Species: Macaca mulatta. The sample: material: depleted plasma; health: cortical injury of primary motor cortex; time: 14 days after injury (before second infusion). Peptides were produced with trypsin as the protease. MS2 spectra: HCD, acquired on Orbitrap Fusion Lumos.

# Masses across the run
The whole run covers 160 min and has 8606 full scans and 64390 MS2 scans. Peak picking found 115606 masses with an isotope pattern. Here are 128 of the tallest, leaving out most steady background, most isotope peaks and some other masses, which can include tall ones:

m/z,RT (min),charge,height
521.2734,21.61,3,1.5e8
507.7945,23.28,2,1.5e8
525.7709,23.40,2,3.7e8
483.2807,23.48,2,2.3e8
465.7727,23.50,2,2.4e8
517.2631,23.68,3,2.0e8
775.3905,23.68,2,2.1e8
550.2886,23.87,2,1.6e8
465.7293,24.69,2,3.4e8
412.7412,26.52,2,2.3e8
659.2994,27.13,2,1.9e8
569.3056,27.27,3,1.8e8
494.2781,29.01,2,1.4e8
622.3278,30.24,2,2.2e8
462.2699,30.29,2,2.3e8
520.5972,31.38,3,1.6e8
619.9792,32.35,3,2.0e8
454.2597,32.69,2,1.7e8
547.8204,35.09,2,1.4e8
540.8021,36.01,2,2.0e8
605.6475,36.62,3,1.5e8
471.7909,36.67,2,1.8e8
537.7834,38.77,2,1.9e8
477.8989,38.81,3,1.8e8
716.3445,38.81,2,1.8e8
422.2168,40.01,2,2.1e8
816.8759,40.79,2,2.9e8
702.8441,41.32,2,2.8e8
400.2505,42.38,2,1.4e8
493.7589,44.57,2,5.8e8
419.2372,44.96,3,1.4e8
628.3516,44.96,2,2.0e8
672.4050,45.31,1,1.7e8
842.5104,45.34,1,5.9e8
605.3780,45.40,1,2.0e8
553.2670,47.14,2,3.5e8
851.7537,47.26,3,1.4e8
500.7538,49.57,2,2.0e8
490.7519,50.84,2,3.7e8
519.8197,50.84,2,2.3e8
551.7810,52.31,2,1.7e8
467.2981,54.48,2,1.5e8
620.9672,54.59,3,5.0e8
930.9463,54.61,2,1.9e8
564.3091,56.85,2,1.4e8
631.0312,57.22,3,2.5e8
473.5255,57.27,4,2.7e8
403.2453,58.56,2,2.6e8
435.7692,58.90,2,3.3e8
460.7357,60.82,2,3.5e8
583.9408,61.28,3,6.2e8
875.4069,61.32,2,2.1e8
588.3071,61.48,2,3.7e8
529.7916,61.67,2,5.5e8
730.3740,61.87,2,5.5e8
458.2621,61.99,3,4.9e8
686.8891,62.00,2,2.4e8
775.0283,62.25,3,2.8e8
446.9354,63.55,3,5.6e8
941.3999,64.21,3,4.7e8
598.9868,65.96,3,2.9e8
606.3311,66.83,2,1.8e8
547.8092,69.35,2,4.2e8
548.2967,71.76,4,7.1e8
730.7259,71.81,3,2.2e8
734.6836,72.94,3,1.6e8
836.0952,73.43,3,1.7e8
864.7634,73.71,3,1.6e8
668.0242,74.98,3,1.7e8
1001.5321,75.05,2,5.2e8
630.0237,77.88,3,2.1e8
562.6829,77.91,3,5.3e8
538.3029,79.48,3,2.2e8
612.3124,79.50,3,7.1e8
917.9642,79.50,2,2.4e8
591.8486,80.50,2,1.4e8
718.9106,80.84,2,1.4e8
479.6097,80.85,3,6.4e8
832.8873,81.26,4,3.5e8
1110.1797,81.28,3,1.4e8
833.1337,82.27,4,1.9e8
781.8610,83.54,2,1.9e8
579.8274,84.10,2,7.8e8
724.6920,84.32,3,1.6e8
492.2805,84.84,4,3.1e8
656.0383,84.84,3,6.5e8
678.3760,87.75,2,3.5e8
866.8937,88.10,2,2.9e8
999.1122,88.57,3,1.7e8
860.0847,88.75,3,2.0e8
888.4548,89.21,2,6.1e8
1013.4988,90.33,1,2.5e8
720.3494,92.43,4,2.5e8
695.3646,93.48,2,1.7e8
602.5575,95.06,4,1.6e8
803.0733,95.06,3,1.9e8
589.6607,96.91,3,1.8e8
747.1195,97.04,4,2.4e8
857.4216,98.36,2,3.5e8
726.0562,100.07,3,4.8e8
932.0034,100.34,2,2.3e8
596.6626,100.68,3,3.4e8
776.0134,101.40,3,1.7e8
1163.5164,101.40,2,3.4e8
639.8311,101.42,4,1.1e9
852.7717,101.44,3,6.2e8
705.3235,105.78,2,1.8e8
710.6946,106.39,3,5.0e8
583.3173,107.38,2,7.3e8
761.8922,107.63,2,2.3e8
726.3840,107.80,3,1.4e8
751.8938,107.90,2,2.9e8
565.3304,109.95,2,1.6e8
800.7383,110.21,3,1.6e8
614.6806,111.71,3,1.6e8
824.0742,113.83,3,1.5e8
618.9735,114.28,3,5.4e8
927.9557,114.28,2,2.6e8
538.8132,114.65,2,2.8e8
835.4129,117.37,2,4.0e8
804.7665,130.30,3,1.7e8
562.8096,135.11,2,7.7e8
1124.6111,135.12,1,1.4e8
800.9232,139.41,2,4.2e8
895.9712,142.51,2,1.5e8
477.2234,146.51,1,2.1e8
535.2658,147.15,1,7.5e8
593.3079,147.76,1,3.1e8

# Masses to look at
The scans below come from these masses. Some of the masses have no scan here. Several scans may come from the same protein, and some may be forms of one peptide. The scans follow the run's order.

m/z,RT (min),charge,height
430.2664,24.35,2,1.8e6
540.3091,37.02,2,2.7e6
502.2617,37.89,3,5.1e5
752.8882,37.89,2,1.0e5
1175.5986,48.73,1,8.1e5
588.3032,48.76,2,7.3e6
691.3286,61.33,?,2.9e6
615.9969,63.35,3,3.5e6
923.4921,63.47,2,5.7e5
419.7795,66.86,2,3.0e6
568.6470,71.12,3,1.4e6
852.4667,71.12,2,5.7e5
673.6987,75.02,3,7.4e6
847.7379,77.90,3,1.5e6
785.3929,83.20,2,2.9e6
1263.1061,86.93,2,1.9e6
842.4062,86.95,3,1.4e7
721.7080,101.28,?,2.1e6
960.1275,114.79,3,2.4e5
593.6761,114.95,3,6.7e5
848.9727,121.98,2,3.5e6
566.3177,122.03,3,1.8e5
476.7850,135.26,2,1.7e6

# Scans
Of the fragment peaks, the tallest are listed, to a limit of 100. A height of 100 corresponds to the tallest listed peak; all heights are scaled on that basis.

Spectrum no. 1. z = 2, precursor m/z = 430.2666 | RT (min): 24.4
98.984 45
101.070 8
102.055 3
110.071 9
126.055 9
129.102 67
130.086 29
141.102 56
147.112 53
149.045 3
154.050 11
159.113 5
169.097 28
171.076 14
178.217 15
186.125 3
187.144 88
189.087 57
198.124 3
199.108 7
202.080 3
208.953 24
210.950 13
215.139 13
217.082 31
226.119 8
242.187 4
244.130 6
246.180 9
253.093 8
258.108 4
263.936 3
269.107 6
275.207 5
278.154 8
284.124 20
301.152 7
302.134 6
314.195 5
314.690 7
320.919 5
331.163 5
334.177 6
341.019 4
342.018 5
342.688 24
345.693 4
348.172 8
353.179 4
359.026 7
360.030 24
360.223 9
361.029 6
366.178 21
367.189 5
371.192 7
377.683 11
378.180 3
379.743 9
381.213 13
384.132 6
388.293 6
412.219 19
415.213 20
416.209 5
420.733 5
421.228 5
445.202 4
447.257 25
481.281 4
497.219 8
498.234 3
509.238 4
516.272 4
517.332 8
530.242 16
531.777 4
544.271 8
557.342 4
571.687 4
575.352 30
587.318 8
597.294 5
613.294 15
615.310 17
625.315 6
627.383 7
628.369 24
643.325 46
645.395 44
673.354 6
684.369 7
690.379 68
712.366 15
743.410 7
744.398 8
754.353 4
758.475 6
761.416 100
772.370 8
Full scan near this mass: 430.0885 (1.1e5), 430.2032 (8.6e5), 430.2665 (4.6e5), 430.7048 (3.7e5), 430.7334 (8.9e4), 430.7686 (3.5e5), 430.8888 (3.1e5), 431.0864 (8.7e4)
ID: TLQELKK
Estimated confidence: highly likely, 90%
From: Apolipoprotein B-100 (APOB, F7CEU1)
Assignments: y1 (147.112), y2 (275.207), y3 (388.293), y4 (517.332), y5 (645.395), y6 (758.475), y6(2+) (379.743), b2 (215.139), y1-H2O (129.102), y1-NH3 (130.086), y5-H2O (627.383), y5-NH3 (628.369), y5-H2O(2+) (314.195), y5-NH3(2+) (314.690), a2 (187.144), int LQE-H2O (353.179), int LQE (371.192), imm(Q) (101.070), imm(E) (102.055)
Probably co-isolated: SELDHMK (2+), giving b2 (217.082), y2 (278.154), y3 (415.213), y4 (530.242), y5 (643.325), y6 (772.370)

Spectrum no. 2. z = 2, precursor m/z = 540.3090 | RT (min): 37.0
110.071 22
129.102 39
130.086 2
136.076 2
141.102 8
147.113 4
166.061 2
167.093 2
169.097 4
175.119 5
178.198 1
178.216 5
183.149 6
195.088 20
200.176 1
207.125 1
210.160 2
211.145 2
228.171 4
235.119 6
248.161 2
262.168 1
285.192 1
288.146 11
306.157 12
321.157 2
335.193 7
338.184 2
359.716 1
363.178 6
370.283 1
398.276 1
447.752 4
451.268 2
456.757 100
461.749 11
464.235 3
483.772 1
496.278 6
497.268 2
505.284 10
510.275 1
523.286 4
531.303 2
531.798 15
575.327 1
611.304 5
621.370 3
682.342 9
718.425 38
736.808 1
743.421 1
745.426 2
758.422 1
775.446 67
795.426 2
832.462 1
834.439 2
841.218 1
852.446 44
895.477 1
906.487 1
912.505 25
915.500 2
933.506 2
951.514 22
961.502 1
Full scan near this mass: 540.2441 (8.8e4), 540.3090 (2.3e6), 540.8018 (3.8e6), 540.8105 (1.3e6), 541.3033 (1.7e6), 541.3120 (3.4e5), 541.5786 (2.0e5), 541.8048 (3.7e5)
ID: KVGLAFESTK
Estimated confidence: almost certain, 99%
From: Apolipoprotein B-100 (APOB, F7CEU1)
Assignments: y1 (147.113), y2 (248.161), y3 (335.193), y4 (464.235), y5 (611.304), y5(2+) (306.157), y6 (682.342), y7 (795.426), y8 (852.446), y9 (951.514), b2 (228.171), b3 (285.192), b4 (398.276), b7 (745.426), b8 (832.462), b9 (933.506), y1-H2O (129.102), y1-NH3 (130.086), y8-H2O (834.439), b2-H2O (210.160), b2-NH3 (211.145), b9-H2O (915.500), a2 (200.176), a4 (370.283), p-H2O(2+) (531.303), p-NH3(2+) (531.798)

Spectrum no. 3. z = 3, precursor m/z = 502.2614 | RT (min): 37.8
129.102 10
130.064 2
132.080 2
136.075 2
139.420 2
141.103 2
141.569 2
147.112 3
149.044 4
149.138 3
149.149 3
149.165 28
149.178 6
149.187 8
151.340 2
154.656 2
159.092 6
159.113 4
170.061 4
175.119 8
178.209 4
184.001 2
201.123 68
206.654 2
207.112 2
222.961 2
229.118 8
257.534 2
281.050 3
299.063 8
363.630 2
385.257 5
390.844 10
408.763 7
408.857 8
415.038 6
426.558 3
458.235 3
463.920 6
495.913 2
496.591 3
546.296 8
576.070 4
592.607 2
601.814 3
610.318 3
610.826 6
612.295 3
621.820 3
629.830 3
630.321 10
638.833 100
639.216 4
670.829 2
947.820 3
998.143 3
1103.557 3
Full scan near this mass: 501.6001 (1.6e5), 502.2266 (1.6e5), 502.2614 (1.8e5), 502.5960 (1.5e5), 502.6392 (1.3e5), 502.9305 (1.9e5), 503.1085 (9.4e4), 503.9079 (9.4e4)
ID: DLGQC(+57.02)DRFKPIR
Estimated confidence: almost certain, 99%
From: Apolipoprotein B-100 (APOB, F7CEU1)
Assignments: y1 (175.119), y3 (385.257), y6(2+) (408.763), y8(2+) (546.296), y9(2+) (610.318), y10(2+) (638.833), y11(3+) (463.920), b2 (229.118), y9-NH3(2+) (601.814), y10-H2O(2+) (629.830), y10-NH3(2+) (630.321), a2 (201.123), p-NH3(3+) (496.591)

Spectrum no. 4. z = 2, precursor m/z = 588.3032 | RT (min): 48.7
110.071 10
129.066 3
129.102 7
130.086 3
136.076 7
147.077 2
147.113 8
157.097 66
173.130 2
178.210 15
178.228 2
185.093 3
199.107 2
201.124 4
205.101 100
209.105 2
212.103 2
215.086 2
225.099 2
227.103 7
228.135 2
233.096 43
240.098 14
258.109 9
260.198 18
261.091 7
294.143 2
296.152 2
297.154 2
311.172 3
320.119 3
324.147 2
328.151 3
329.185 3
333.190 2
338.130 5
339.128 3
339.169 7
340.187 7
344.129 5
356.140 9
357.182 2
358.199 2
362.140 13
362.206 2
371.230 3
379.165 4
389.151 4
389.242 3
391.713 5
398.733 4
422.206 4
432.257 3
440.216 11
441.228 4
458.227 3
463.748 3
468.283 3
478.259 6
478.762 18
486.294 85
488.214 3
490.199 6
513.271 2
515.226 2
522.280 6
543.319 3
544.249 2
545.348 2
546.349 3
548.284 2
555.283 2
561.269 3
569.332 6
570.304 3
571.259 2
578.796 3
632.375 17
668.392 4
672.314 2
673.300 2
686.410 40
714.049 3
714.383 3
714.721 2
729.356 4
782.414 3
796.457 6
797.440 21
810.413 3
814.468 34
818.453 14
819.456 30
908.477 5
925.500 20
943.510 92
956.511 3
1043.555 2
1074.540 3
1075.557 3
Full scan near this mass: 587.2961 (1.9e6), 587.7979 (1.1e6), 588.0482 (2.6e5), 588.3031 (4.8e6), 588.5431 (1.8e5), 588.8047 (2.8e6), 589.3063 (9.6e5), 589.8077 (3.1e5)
ID: TMEQVTPELK
Estimated confidence: almost certain, 99%
From: Apolipoprotein B-100 (APOB, F7CEU1)
Assignments: y1 (147.113), y2 (260.198), y3 (389.242), y4 (486.294), y6 (686.410), y7 (814.468), y8 (943.510), b2 (233.096), b3 (362.140), b4 (490.199), y1-H2O (129.102), y1-NH3 (130.086), y3-H2O (371.230), y4-H2O (468.283), y5-H2O (569.332), y6-H2O (668.392), y7-H2O (796.457), y7-NH3 (797.440), y7-H2O(2+) (398.733), y8-H2O (925.500), y8-NH3(2+) (463.748), b2-H2O (215.086), b3-H2O (344.129), b5-H2O (571.259), a2 (205.101), int VT-CO (173.130), int TP (199.107), int VT (201.124), int PE (227.103), int QV (228.135), int EQ-H2O (240.098), int EQ (258.109), int ME (261.091), int QVT-H2O (311.172), int TPE (328.151), int QVT (329.185), int PEL (340.187), int MEQ (389.151), int EQVT (458.227)

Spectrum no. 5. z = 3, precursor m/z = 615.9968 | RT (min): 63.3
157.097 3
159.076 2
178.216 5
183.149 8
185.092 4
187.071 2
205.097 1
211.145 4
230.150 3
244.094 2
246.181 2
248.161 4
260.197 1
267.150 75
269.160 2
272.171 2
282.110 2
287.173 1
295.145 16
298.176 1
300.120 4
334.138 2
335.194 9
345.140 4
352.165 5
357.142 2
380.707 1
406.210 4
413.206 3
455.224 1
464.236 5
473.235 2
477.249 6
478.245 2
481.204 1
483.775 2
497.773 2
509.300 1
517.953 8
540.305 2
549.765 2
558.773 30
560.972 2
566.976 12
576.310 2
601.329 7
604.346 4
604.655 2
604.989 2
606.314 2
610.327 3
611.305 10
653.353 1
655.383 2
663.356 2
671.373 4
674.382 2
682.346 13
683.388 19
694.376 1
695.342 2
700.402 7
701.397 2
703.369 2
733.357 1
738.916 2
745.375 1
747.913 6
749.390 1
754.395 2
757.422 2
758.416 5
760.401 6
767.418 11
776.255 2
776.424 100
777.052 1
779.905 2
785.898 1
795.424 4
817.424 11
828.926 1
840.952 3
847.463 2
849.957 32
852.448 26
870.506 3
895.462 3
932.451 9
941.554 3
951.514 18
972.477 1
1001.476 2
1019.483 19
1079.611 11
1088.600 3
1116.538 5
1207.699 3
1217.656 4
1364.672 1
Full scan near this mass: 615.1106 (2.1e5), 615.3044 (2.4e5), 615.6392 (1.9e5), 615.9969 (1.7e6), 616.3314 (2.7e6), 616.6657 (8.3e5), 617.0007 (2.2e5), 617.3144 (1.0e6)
Against scan 2, the neutral mass is about 766.37 Da heavier. The peaks in common include scan 2's y2, y3, y4, y5, y6, y7, y8 and y9.
ID: FFGEGTKKVGLAFESTK
Estimated confidence: almost certain, 99%
From: Apolipoprotein B-100 (APOB, F7CEU1)
Assignments: y2 (248.161), y3 (335.194), y4 (464.236), y5 (611.305), y6 (682.346), y7 (795.424), y8 (852.448), y9 (951.514), y10 (1079.611), y10(2+) (540.305), y11 (1207.699), y13(2+) (683.388), y14(2+) (747.913), y15(2+) (776.424), y15(3+) (517.953), y16(2+) (849.957), y16(3+) (566.976), b2 (295.145), b3 (352.165), b4 (481.204), b8 (895.462), b9(2+) (497.773), y2-H2O (230.150), y13-H2O(2+) (674.382), y14-H2O(2+) (738.916), y15-H2O(2+) (767.418), y16-H2O(2+) (840.952), b12-H2O (1217.656), a2 (267.150), p-NH3(3+) (610.327), int VG (157.097), int GT (159.076), int GE (187.071), int FG (205.097), int GEG (244.094), int GTK-H2O (269.160), int GTK (287.173), int FGE (334.138), int GEGT (345.140)

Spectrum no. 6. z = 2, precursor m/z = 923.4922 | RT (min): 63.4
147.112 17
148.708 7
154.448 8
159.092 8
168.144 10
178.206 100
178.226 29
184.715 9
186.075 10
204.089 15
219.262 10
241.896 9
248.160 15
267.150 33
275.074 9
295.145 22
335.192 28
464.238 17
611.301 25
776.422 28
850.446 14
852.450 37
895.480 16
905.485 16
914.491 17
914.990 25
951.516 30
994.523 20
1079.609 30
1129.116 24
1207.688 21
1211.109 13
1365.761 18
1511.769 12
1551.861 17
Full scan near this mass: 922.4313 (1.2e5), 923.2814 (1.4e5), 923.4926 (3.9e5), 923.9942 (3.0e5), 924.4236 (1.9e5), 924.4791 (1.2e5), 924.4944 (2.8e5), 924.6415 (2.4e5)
The same neutral mass as scan 5, at another charge and at about the same time. The peaks in common include scan 5's y3, y4, y5, y8, y9, y10, y11 and y15(2+).
ID: FFGEGTKKVGLAFESTK
Estimated confidence: almost certain, 99%
From: Apolipoprotein B-100 (APOB, F7CEU1)
Assignments: y1 (147.112), y2 (248.160), y3 (335.192), y4 (464.238), y5 (611.301), y8 (852.450), y9 (951.516), y10 (1079.609), y11 (1207.688), y13 (1365.761), y15 (1551.861), y15(2+) (776.422), b2 (295.145), b8 (895.480), b9 (994.523), b14 (1511.769), b16(2+) (850.446), a2 (267.150), p-H2O(2+) (914.491), p-NH3(2+) (914.990)

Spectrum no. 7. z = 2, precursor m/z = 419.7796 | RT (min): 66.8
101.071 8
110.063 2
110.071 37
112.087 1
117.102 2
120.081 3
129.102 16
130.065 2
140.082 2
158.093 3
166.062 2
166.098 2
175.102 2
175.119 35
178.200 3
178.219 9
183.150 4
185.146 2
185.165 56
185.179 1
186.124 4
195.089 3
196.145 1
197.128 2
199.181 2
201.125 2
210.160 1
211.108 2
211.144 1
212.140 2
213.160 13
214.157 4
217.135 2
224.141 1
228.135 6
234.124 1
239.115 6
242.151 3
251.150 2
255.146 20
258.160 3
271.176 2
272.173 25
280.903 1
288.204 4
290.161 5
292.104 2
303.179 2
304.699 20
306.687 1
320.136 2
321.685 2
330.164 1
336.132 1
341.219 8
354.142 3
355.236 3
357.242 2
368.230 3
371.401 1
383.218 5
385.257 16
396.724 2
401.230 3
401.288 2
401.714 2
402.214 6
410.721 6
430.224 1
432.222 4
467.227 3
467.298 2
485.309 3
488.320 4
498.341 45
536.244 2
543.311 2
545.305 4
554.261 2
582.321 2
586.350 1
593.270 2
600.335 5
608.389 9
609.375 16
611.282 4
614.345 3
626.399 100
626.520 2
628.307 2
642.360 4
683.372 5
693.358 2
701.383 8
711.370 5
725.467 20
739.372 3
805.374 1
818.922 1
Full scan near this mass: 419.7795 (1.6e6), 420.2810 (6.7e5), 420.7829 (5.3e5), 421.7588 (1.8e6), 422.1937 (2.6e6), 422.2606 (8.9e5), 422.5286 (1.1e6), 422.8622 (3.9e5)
ID: IVQLLPR
Estimated confidence: almost certain, 99%
From: Apolipoprotein B-100 (APOB, F7CEU1)
Assignments: y1 (175.119), y2 (272.173), y3 (385.257), y4 (498.341), y5 (626.399), y6 (725.467), b2 (213.160), b3 (341.219), y1-NH3 (158.093), y2-NH3 (255.146), y3-NH3 (368.230), y5-NH3 (609.375), a2 (185.165), int LP-CO (183.150), int LP (211.144), int QL-CO (214.157), int VQ (228.135), int QL (242.151), int QLL (355.236), imm(Q) (101.071), imm(R-NH3) (112.087)

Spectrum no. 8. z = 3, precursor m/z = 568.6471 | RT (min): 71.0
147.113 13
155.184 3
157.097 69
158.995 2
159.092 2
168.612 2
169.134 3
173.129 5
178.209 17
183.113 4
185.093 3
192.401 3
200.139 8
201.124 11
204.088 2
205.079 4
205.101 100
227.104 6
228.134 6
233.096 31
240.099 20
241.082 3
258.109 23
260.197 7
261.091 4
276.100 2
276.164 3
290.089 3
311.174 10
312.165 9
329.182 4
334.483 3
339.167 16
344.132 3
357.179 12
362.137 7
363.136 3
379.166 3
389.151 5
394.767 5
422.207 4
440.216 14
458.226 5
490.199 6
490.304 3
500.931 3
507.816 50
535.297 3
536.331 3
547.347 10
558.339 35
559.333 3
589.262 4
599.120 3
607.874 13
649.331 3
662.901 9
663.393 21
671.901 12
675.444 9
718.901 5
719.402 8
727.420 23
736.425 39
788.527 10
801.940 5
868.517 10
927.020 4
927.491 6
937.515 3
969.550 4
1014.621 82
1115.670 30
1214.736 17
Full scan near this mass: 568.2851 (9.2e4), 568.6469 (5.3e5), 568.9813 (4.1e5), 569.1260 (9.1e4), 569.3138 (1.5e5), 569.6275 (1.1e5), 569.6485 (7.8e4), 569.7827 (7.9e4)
Relative to scan 4, this peptide measures about 528.33 Da heavier. The peaks in common include scan 4's b2, b3, b4, y1 and y2. Moved by the same mass: that scan's y4 to 1014.621 (y9 here), y6 to 1214.736 (y11 here).
ID: TMEQVTPELKSSILK
Estimated confidence: almost certain, 99%
From: Apolipoprotein B-100 (APOB, F7CEU1)
Assignments: y1 (147.113), y2 (260.197), y5 (547.347), y6 (675.444), y7 (788.527), y7(2+) (394.767), y9 (1014.621), y9(2+) (507.816), y10 (1115.670), y10(2+) (558.339), y11 (1214.736), y11(2+) (607.874), y12(2+) (671.901), y13(2+) (736.425), y14(2+) (801.940), b2 (233.096), b3 (362.137), b4 (490.199), b5 (589.262), y12-H2O(2+) (662.901), y12-NH3(2+) (663.393), y13-H2O(2+) (727.420), b3-H2O (344.132), a2 (205.101), int VT-CO (173.129), int VT-H2O (183.113), int QV-CO (200.139), int VT (201.124), int PE (227.104), int QV (228.134), int EQ-H2O (240.099), int EQ (258.109), int ME (261.091), int QVT-H2O (311.174), int QVT (329.182), int EQV-H2O (339.167), int EQV (357.179), int MEQ (389.151), int EQVT (458.226)

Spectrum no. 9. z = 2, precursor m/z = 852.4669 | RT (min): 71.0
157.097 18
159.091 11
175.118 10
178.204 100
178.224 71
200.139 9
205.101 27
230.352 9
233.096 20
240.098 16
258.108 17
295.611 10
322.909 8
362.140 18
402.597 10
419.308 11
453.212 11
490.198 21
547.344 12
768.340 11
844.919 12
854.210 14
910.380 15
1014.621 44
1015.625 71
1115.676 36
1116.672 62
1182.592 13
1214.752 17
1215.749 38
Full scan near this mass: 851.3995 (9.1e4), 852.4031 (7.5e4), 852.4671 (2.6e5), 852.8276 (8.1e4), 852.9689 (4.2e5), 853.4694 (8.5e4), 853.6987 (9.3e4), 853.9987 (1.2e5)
Same neutral mass as scan 8, at another charge and at about the same time. The peaks in common include that scan's b2, b3, b4, y5, y9, y10 and y11.
ID: TMEQVTPELKSSILK
Estimated confidence: highly likely, 90%
From: Apolipoprotein B-100 (APOB, F7CEU1)
Assignments: y5 (547.344), y9 (1014.621), y10 (1115.676), y11 (1214.752), b2 (233.096), b3 (362.140), b4 (490.198), a2 (205.101)

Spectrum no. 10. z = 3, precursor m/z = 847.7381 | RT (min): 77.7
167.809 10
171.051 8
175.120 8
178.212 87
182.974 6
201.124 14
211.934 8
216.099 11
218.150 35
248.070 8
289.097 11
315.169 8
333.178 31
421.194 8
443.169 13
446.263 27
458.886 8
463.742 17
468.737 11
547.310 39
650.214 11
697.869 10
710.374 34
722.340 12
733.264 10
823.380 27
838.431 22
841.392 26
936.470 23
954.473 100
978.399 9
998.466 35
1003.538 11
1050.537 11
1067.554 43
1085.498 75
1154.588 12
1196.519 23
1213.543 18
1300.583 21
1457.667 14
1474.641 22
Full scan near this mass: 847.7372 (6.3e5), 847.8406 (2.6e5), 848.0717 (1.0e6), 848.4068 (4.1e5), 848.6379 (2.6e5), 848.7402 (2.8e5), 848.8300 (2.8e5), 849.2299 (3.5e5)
ID: GM(+15.99)THPLSTLISSSQSC(+57.02)QYTLDAK
Estimated confidence: almost certain, 99%
From: Apolipoprotein B-100 (APOB, F7CEU1)
Assignments: y2 (218.150), y3 (333.178), y4 (446.263), y5 (547.310), y6 (710.374), y7 (838.431), y8 (998.466), y9 (1085.498), y10 (1213.543), y11 (1300.583), y13 (1474.641), b4 (443.169), b8 (841.392), b8(2+) (421.194), b9 (954.473), b10 (1067.554), b11 (1154.588), y2-NH3 (201.124), y3-H2O (315.169), y10-NH3 (1196.519), b7-H2O (722.340), b8-H2O (823.380), b9-H2O (936.470), b9-H2O(2+) (468.737), int SQ (216.099), int SC(+57.02) (248.070), int C(+57.02)Q (289.097)

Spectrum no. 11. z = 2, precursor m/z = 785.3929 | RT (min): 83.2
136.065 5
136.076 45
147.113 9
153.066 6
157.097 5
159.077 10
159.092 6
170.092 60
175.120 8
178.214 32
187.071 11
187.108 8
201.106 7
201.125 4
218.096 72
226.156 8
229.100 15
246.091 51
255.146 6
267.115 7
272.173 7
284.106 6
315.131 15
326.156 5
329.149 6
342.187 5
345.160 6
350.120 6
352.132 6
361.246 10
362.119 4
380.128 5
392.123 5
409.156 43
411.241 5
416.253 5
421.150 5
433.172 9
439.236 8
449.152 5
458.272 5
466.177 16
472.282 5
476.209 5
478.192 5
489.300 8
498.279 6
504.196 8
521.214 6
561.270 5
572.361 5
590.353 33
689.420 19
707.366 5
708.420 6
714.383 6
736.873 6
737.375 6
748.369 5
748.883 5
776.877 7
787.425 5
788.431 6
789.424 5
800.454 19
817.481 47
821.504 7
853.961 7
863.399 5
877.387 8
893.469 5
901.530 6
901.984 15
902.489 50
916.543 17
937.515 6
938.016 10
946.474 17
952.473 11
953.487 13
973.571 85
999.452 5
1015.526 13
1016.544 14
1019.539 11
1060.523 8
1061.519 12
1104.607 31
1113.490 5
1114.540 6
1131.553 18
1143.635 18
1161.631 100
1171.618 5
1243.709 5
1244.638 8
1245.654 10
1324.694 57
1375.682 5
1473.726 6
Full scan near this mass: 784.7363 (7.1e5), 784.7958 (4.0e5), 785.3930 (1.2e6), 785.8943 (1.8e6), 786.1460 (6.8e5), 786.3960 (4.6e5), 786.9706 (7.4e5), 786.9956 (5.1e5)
ID: NMYGMGVQVTQTLK
Estimated confidence: almost certain, 99%
From: Apolipoprotein B-100 (APOB, F7CEU1)
Assignments: y1 (147.113), y3 (361.246), y4 (489.300), y5 (590.353), y6 (689.420), y7 (817.481), y8 (916.543), y9 (973.571), y10 (1104.607), y11 (1161.631), y12 (1324.694), b2 (246.091), b3 (409.156), b4 (466.177), y4-NH3 (472.282), y7-NH3 (800.454), b3-NH3 (392.123), b4-NH3 (449.152), a2 (218.096), p-NH3(2+) (776.877), int GV (157.097), int VT (201.125), int GMGV (345.160), int MYG (352.132), imm(Y) (136.076)

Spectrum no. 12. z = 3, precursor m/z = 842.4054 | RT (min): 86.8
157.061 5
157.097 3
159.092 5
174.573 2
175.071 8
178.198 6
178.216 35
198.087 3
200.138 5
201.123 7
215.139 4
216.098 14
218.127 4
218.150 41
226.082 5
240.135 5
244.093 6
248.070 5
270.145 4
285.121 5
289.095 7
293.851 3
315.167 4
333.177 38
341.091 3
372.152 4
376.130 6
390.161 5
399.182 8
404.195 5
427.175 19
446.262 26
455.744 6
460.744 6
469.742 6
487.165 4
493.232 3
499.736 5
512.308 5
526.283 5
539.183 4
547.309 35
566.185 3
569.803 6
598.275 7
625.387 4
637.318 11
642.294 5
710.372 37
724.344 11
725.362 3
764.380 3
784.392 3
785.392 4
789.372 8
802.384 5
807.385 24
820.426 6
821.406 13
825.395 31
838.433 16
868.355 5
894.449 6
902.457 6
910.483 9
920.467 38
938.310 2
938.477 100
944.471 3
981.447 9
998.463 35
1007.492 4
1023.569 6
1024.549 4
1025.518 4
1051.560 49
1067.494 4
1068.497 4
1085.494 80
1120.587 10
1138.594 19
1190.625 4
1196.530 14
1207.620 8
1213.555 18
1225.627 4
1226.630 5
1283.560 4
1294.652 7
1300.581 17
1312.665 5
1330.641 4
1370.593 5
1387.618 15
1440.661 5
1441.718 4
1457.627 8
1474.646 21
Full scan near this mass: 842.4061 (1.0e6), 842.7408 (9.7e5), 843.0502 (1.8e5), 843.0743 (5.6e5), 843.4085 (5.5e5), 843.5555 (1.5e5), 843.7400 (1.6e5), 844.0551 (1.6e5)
Compared with scan 10, this peptide measures about 16.00 Da lighter. Recurring here: that scan's y5, y6, y7, y8, y9, y10, y11 and y13. Moved by the same mass: that scan's b4 to 427.175, b8 to 825.395, b9 to 938.477, b10 to 1051.560, b11 to 1138.594.
ID: GMTHPLSTLISSSQSC(+57.02)QYTLDAK
Estimated confidence: almost certain, 99%
From: Apolipoprotein B-100 (APOB, F7CEU1)
Assignments: y2 (218.150), y3 (333.177), y4 (446.262), y5 (547.309), y6 (710.372), y7 (838.433), y8 (998.463), y8(2+) (499.736), y9 (1085.494), y10 (1213.555), y11 (1300.581), y12 (1387.618), y13 (1474.646), b4 (427.175), b6 (637.318), b7 (724.344), b8 (825.395), b9 (938.477), b9(2+) (469.742), b10 (1051.560), b10(2+) (526.283), b11 (1138.594), b11(2+) (569.803), b12 (1225.627), b13 (1312.665), b15(2+) (764.380), y2-H2O (200.138), y2-NH3 (201.123), y3-H2O (315.167), y7-H2O (820.426), y7-NH3 (821.406), y9-H2O (1067.494), y10-NH3 (1196.530), y10-H2O(2+) (598.275), y11-NH3 (1283.560), y12-NH3 (1370.593), y13-NH3 (1457.627), b8-H2O (807.385), b8-H2O(2+) (404.195), b9-H2O (920.467), b11-H2O (1120.587), b12-H2O (1207.620), b13-H2O (1294.652), a4 (399.182), a9 (910.483), a10 (1023.569), int SS-H2O (157.061), int SS (175.071), int SQ-H2O (198.087), int TL (215.139), int SQ (216.098), int SC(+57.02) (248.070), int C(+57.02)Q (289.095), int QSC(+57.02) (376.130), int SSSQ (390.161), int YTLD (493.232), int PLSTL (512.308), y9-H2O+i (1068.497), b12+i (1226.630)

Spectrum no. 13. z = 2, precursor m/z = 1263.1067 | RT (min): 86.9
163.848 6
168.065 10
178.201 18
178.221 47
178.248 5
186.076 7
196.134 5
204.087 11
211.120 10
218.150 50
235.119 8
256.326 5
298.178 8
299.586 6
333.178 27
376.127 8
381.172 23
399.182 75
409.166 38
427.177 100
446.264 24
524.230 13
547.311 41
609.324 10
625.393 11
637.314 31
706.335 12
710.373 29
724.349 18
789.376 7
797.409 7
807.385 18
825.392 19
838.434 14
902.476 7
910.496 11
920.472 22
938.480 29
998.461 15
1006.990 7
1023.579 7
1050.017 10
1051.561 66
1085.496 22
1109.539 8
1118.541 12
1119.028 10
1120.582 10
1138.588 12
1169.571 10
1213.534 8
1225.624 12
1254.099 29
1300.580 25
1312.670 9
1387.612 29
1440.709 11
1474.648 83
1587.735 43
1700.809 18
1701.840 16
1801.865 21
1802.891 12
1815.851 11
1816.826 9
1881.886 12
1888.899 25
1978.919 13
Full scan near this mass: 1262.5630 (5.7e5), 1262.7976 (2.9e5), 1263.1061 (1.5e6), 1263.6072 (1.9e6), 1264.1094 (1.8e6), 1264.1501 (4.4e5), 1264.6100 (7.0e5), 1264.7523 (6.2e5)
The same neutral mass as scan 12, at another charge and at about the same time. Shared peaks include that scan's y5, y6, y7, y8, y9, y11, y12 and y13.
ID: GMTHPLSTLISSSQSC(+57.02)QYTLDAK
Estimated confidence: almost certain, 99%
From: Apolipoprotein B-100 (APOB, F7CEU1)
Assignments: y2 (218.150), y3 (333.178), y4 (446.264), y5 (547.311), y6 (710.373), y7 (838.434), y8 (998.461), y9 (1085.496), y11 (1300.580), y12 (1387.612), y13 (1474.648), y14 (1587.735), y15 (1700.809), y16 (1801.865), y17 (1888.899), y19(2+) (1050.017), y20(2+) (1118.541), b4 (427.177), b5 (524.230), b6 (637.314), b7 (724.349), b8 (825.392), b9 (938.480), b10 (1051.561), b11 (1138.588), b12 (1225.624), b13 (1312.670), b14 (1440.709), b17 (1815.851), b18 (1978.919), y20-H2O(2+) (1109.539), b4-H2O (409.166), b7-H2O (706.335), b8-H2O (807.385), b9-H2O (920.472), b11-H2O (1120.582), a4 (399.182), p-H2O(2+) (1254.099), int HP (235.119), int PLS (298.178), int QSC(+57.02) (376.127), int PLSTLI (625.393)

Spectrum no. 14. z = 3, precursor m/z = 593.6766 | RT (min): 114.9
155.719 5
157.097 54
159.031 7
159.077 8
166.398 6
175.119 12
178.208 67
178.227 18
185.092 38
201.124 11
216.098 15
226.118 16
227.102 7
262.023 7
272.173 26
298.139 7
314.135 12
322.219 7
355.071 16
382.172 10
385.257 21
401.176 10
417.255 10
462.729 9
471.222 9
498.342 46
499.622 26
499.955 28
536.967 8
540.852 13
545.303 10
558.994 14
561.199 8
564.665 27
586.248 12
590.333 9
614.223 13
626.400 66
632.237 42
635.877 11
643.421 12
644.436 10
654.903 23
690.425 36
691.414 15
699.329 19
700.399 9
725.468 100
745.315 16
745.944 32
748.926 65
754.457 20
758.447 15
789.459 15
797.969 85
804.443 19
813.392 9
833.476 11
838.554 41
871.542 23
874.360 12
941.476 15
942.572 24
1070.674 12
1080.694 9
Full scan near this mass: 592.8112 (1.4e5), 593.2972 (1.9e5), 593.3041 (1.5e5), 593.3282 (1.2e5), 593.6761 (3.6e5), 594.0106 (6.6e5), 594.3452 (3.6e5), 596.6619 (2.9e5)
Against scan 7, the neutral mass is about 940.46 Da heavier. Shared peaks include that scan's y1, y2, y3, y4, y5 and y6.
ID: SPSQADINKIVQLLPR
Estimated confidence: almost certain, 99%
From: Apolipoprotein B-100 (APOB, F7CEU1)
Assignments: y1 (175.119), y2 (272.173), y3 (385.257), y4 (498.342), y5 (626.400), y6 (725.468), y7 (838.554), y9 (1080.694), y9(2+) (540.852), y11(2+) (654.903), y12(2+) (690.425), y13(2+) (754.457), y14(2+) (797.969), y15(3+) (564.665), b2 (185.092), b5 (471.222), b6 (586.248), b7 (699.329), b9 (941.476), y13-NH3(2+) (745.944), y14-NH3(2+) (789.459), b4-H2O (382.172), b9-NH3(2+) (462.729), a2 (157.097), int SQ (216.098)

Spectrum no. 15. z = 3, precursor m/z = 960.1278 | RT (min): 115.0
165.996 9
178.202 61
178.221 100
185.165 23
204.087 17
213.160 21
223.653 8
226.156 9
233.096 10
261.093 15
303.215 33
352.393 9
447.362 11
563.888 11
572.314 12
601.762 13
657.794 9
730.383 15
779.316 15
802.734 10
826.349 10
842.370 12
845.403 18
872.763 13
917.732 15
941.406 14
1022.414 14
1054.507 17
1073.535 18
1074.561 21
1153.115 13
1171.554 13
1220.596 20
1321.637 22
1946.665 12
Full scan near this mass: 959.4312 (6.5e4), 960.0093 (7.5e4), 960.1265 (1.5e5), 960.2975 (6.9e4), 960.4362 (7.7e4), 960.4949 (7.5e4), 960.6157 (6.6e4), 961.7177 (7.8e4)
ID: MEPKDEDQEVLLQTFLDDASPGDKR isolated at M+2
Estimated confidence: highly likely, 90%
From: Apolipoprotein B-100 (APOB, F7CEU1)
Assignments: y2 (303.215), y5 (572.314), y7 (730.383), y8 (845.403), y10 (1073.535), y11 (1220.596), y12 (1321.637), y23(3+) (872.763), b2 (261.093), b11(2+) (657.794), a2 (233.096)

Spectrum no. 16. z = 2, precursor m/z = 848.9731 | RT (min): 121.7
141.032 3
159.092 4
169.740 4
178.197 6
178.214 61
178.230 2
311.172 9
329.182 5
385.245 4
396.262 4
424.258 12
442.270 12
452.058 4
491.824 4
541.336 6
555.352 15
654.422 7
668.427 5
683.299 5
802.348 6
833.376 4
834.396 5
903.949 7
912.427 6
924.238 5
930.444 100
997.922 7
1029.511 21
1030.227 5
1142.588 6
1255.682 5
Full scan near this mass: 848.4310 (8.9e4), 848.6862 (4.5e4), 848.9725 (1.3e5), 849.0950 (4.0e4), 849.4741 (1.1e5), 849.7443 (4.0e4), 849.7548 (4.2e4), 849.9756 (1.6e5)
ID: GIISALLVPPETEETK
Estimated confidence: highly likely, 90%
From: Apolipoprotein B-100 (APOB, F7CEU1)
Assignments: y7 (833.376), y8 (930.444), y9 (1029.511), y10 (1142.588), y11 (1255.682), b5 (442.270), b6 (555.352), b7 (668.427), y8-H2O (912.427), b5-H2O (424.258), int IISA (385.245)

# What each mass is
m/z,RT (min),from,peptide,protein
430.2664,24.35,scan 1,TLQELKK,APOB
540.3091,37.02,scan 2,KVGLAFESTK,APOB
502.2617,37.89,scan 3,DLGQC(+57.02)DRFKPIR,APOB
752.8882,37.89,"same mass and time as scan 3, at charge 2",DLGQC(+57.02)DRFKPIR,APOB
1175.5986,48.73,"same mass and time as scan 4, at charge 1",TMEQVTPELK,APOB
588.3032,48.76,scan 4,TMEQVTPELK,APOB
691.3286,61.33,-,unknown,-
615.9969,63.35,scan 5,FFGEGTKKVGLAFESTK,APOB
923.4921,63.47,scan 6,FFGEGTKKVGLAFESTK,APOB
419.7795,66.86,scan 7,IVQLLPR,APOB
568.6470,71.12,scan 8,TMEQVTPELKSSILK,APOB
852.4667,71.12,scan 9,TMEQVTPELKSSILK,APOB
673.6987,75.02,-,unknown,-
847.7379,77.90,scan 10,GM(+15.99)THPLSTLISSSQSC(+57.02)QYTLDAK,APOB
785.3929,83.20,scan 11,NMYGMGVQVTQTLK,APOB
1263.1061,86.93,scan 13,GMTHPLSTLISSSQSC(+57.02)QYTLDAK,APOB
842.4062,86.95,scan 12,GMTHPLSTLISSSQSC(+57.02)QYTLDAK,APOB
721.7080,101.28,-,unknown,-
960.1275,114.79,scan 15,MEPKDEDQEVLLQTFLDDASPGDKR isolated at M+2,APOB
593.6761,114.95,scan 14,SPSQADINKIVQLLPR,APOB
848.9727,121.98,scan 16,GIISALLVPPETEETK,APOB
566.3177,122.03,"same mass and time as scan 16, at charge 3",GIISALLVPPETEETK,APOB
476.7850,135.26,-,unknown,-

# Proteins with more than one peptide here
- Scans 1, 2, 3, 4, 5, 6, 7, 8, 9, 10, 11, 12, 13, 14, 15 and 16: 12 peptides of Apolipoprotein B-100 (APOB, F7CEU1). These scans cover residues 155-170, 204-215, 226-248, 270-283, 294-310, 324-330, 494-508, 530-554 and 564-579 of its 4555 residues.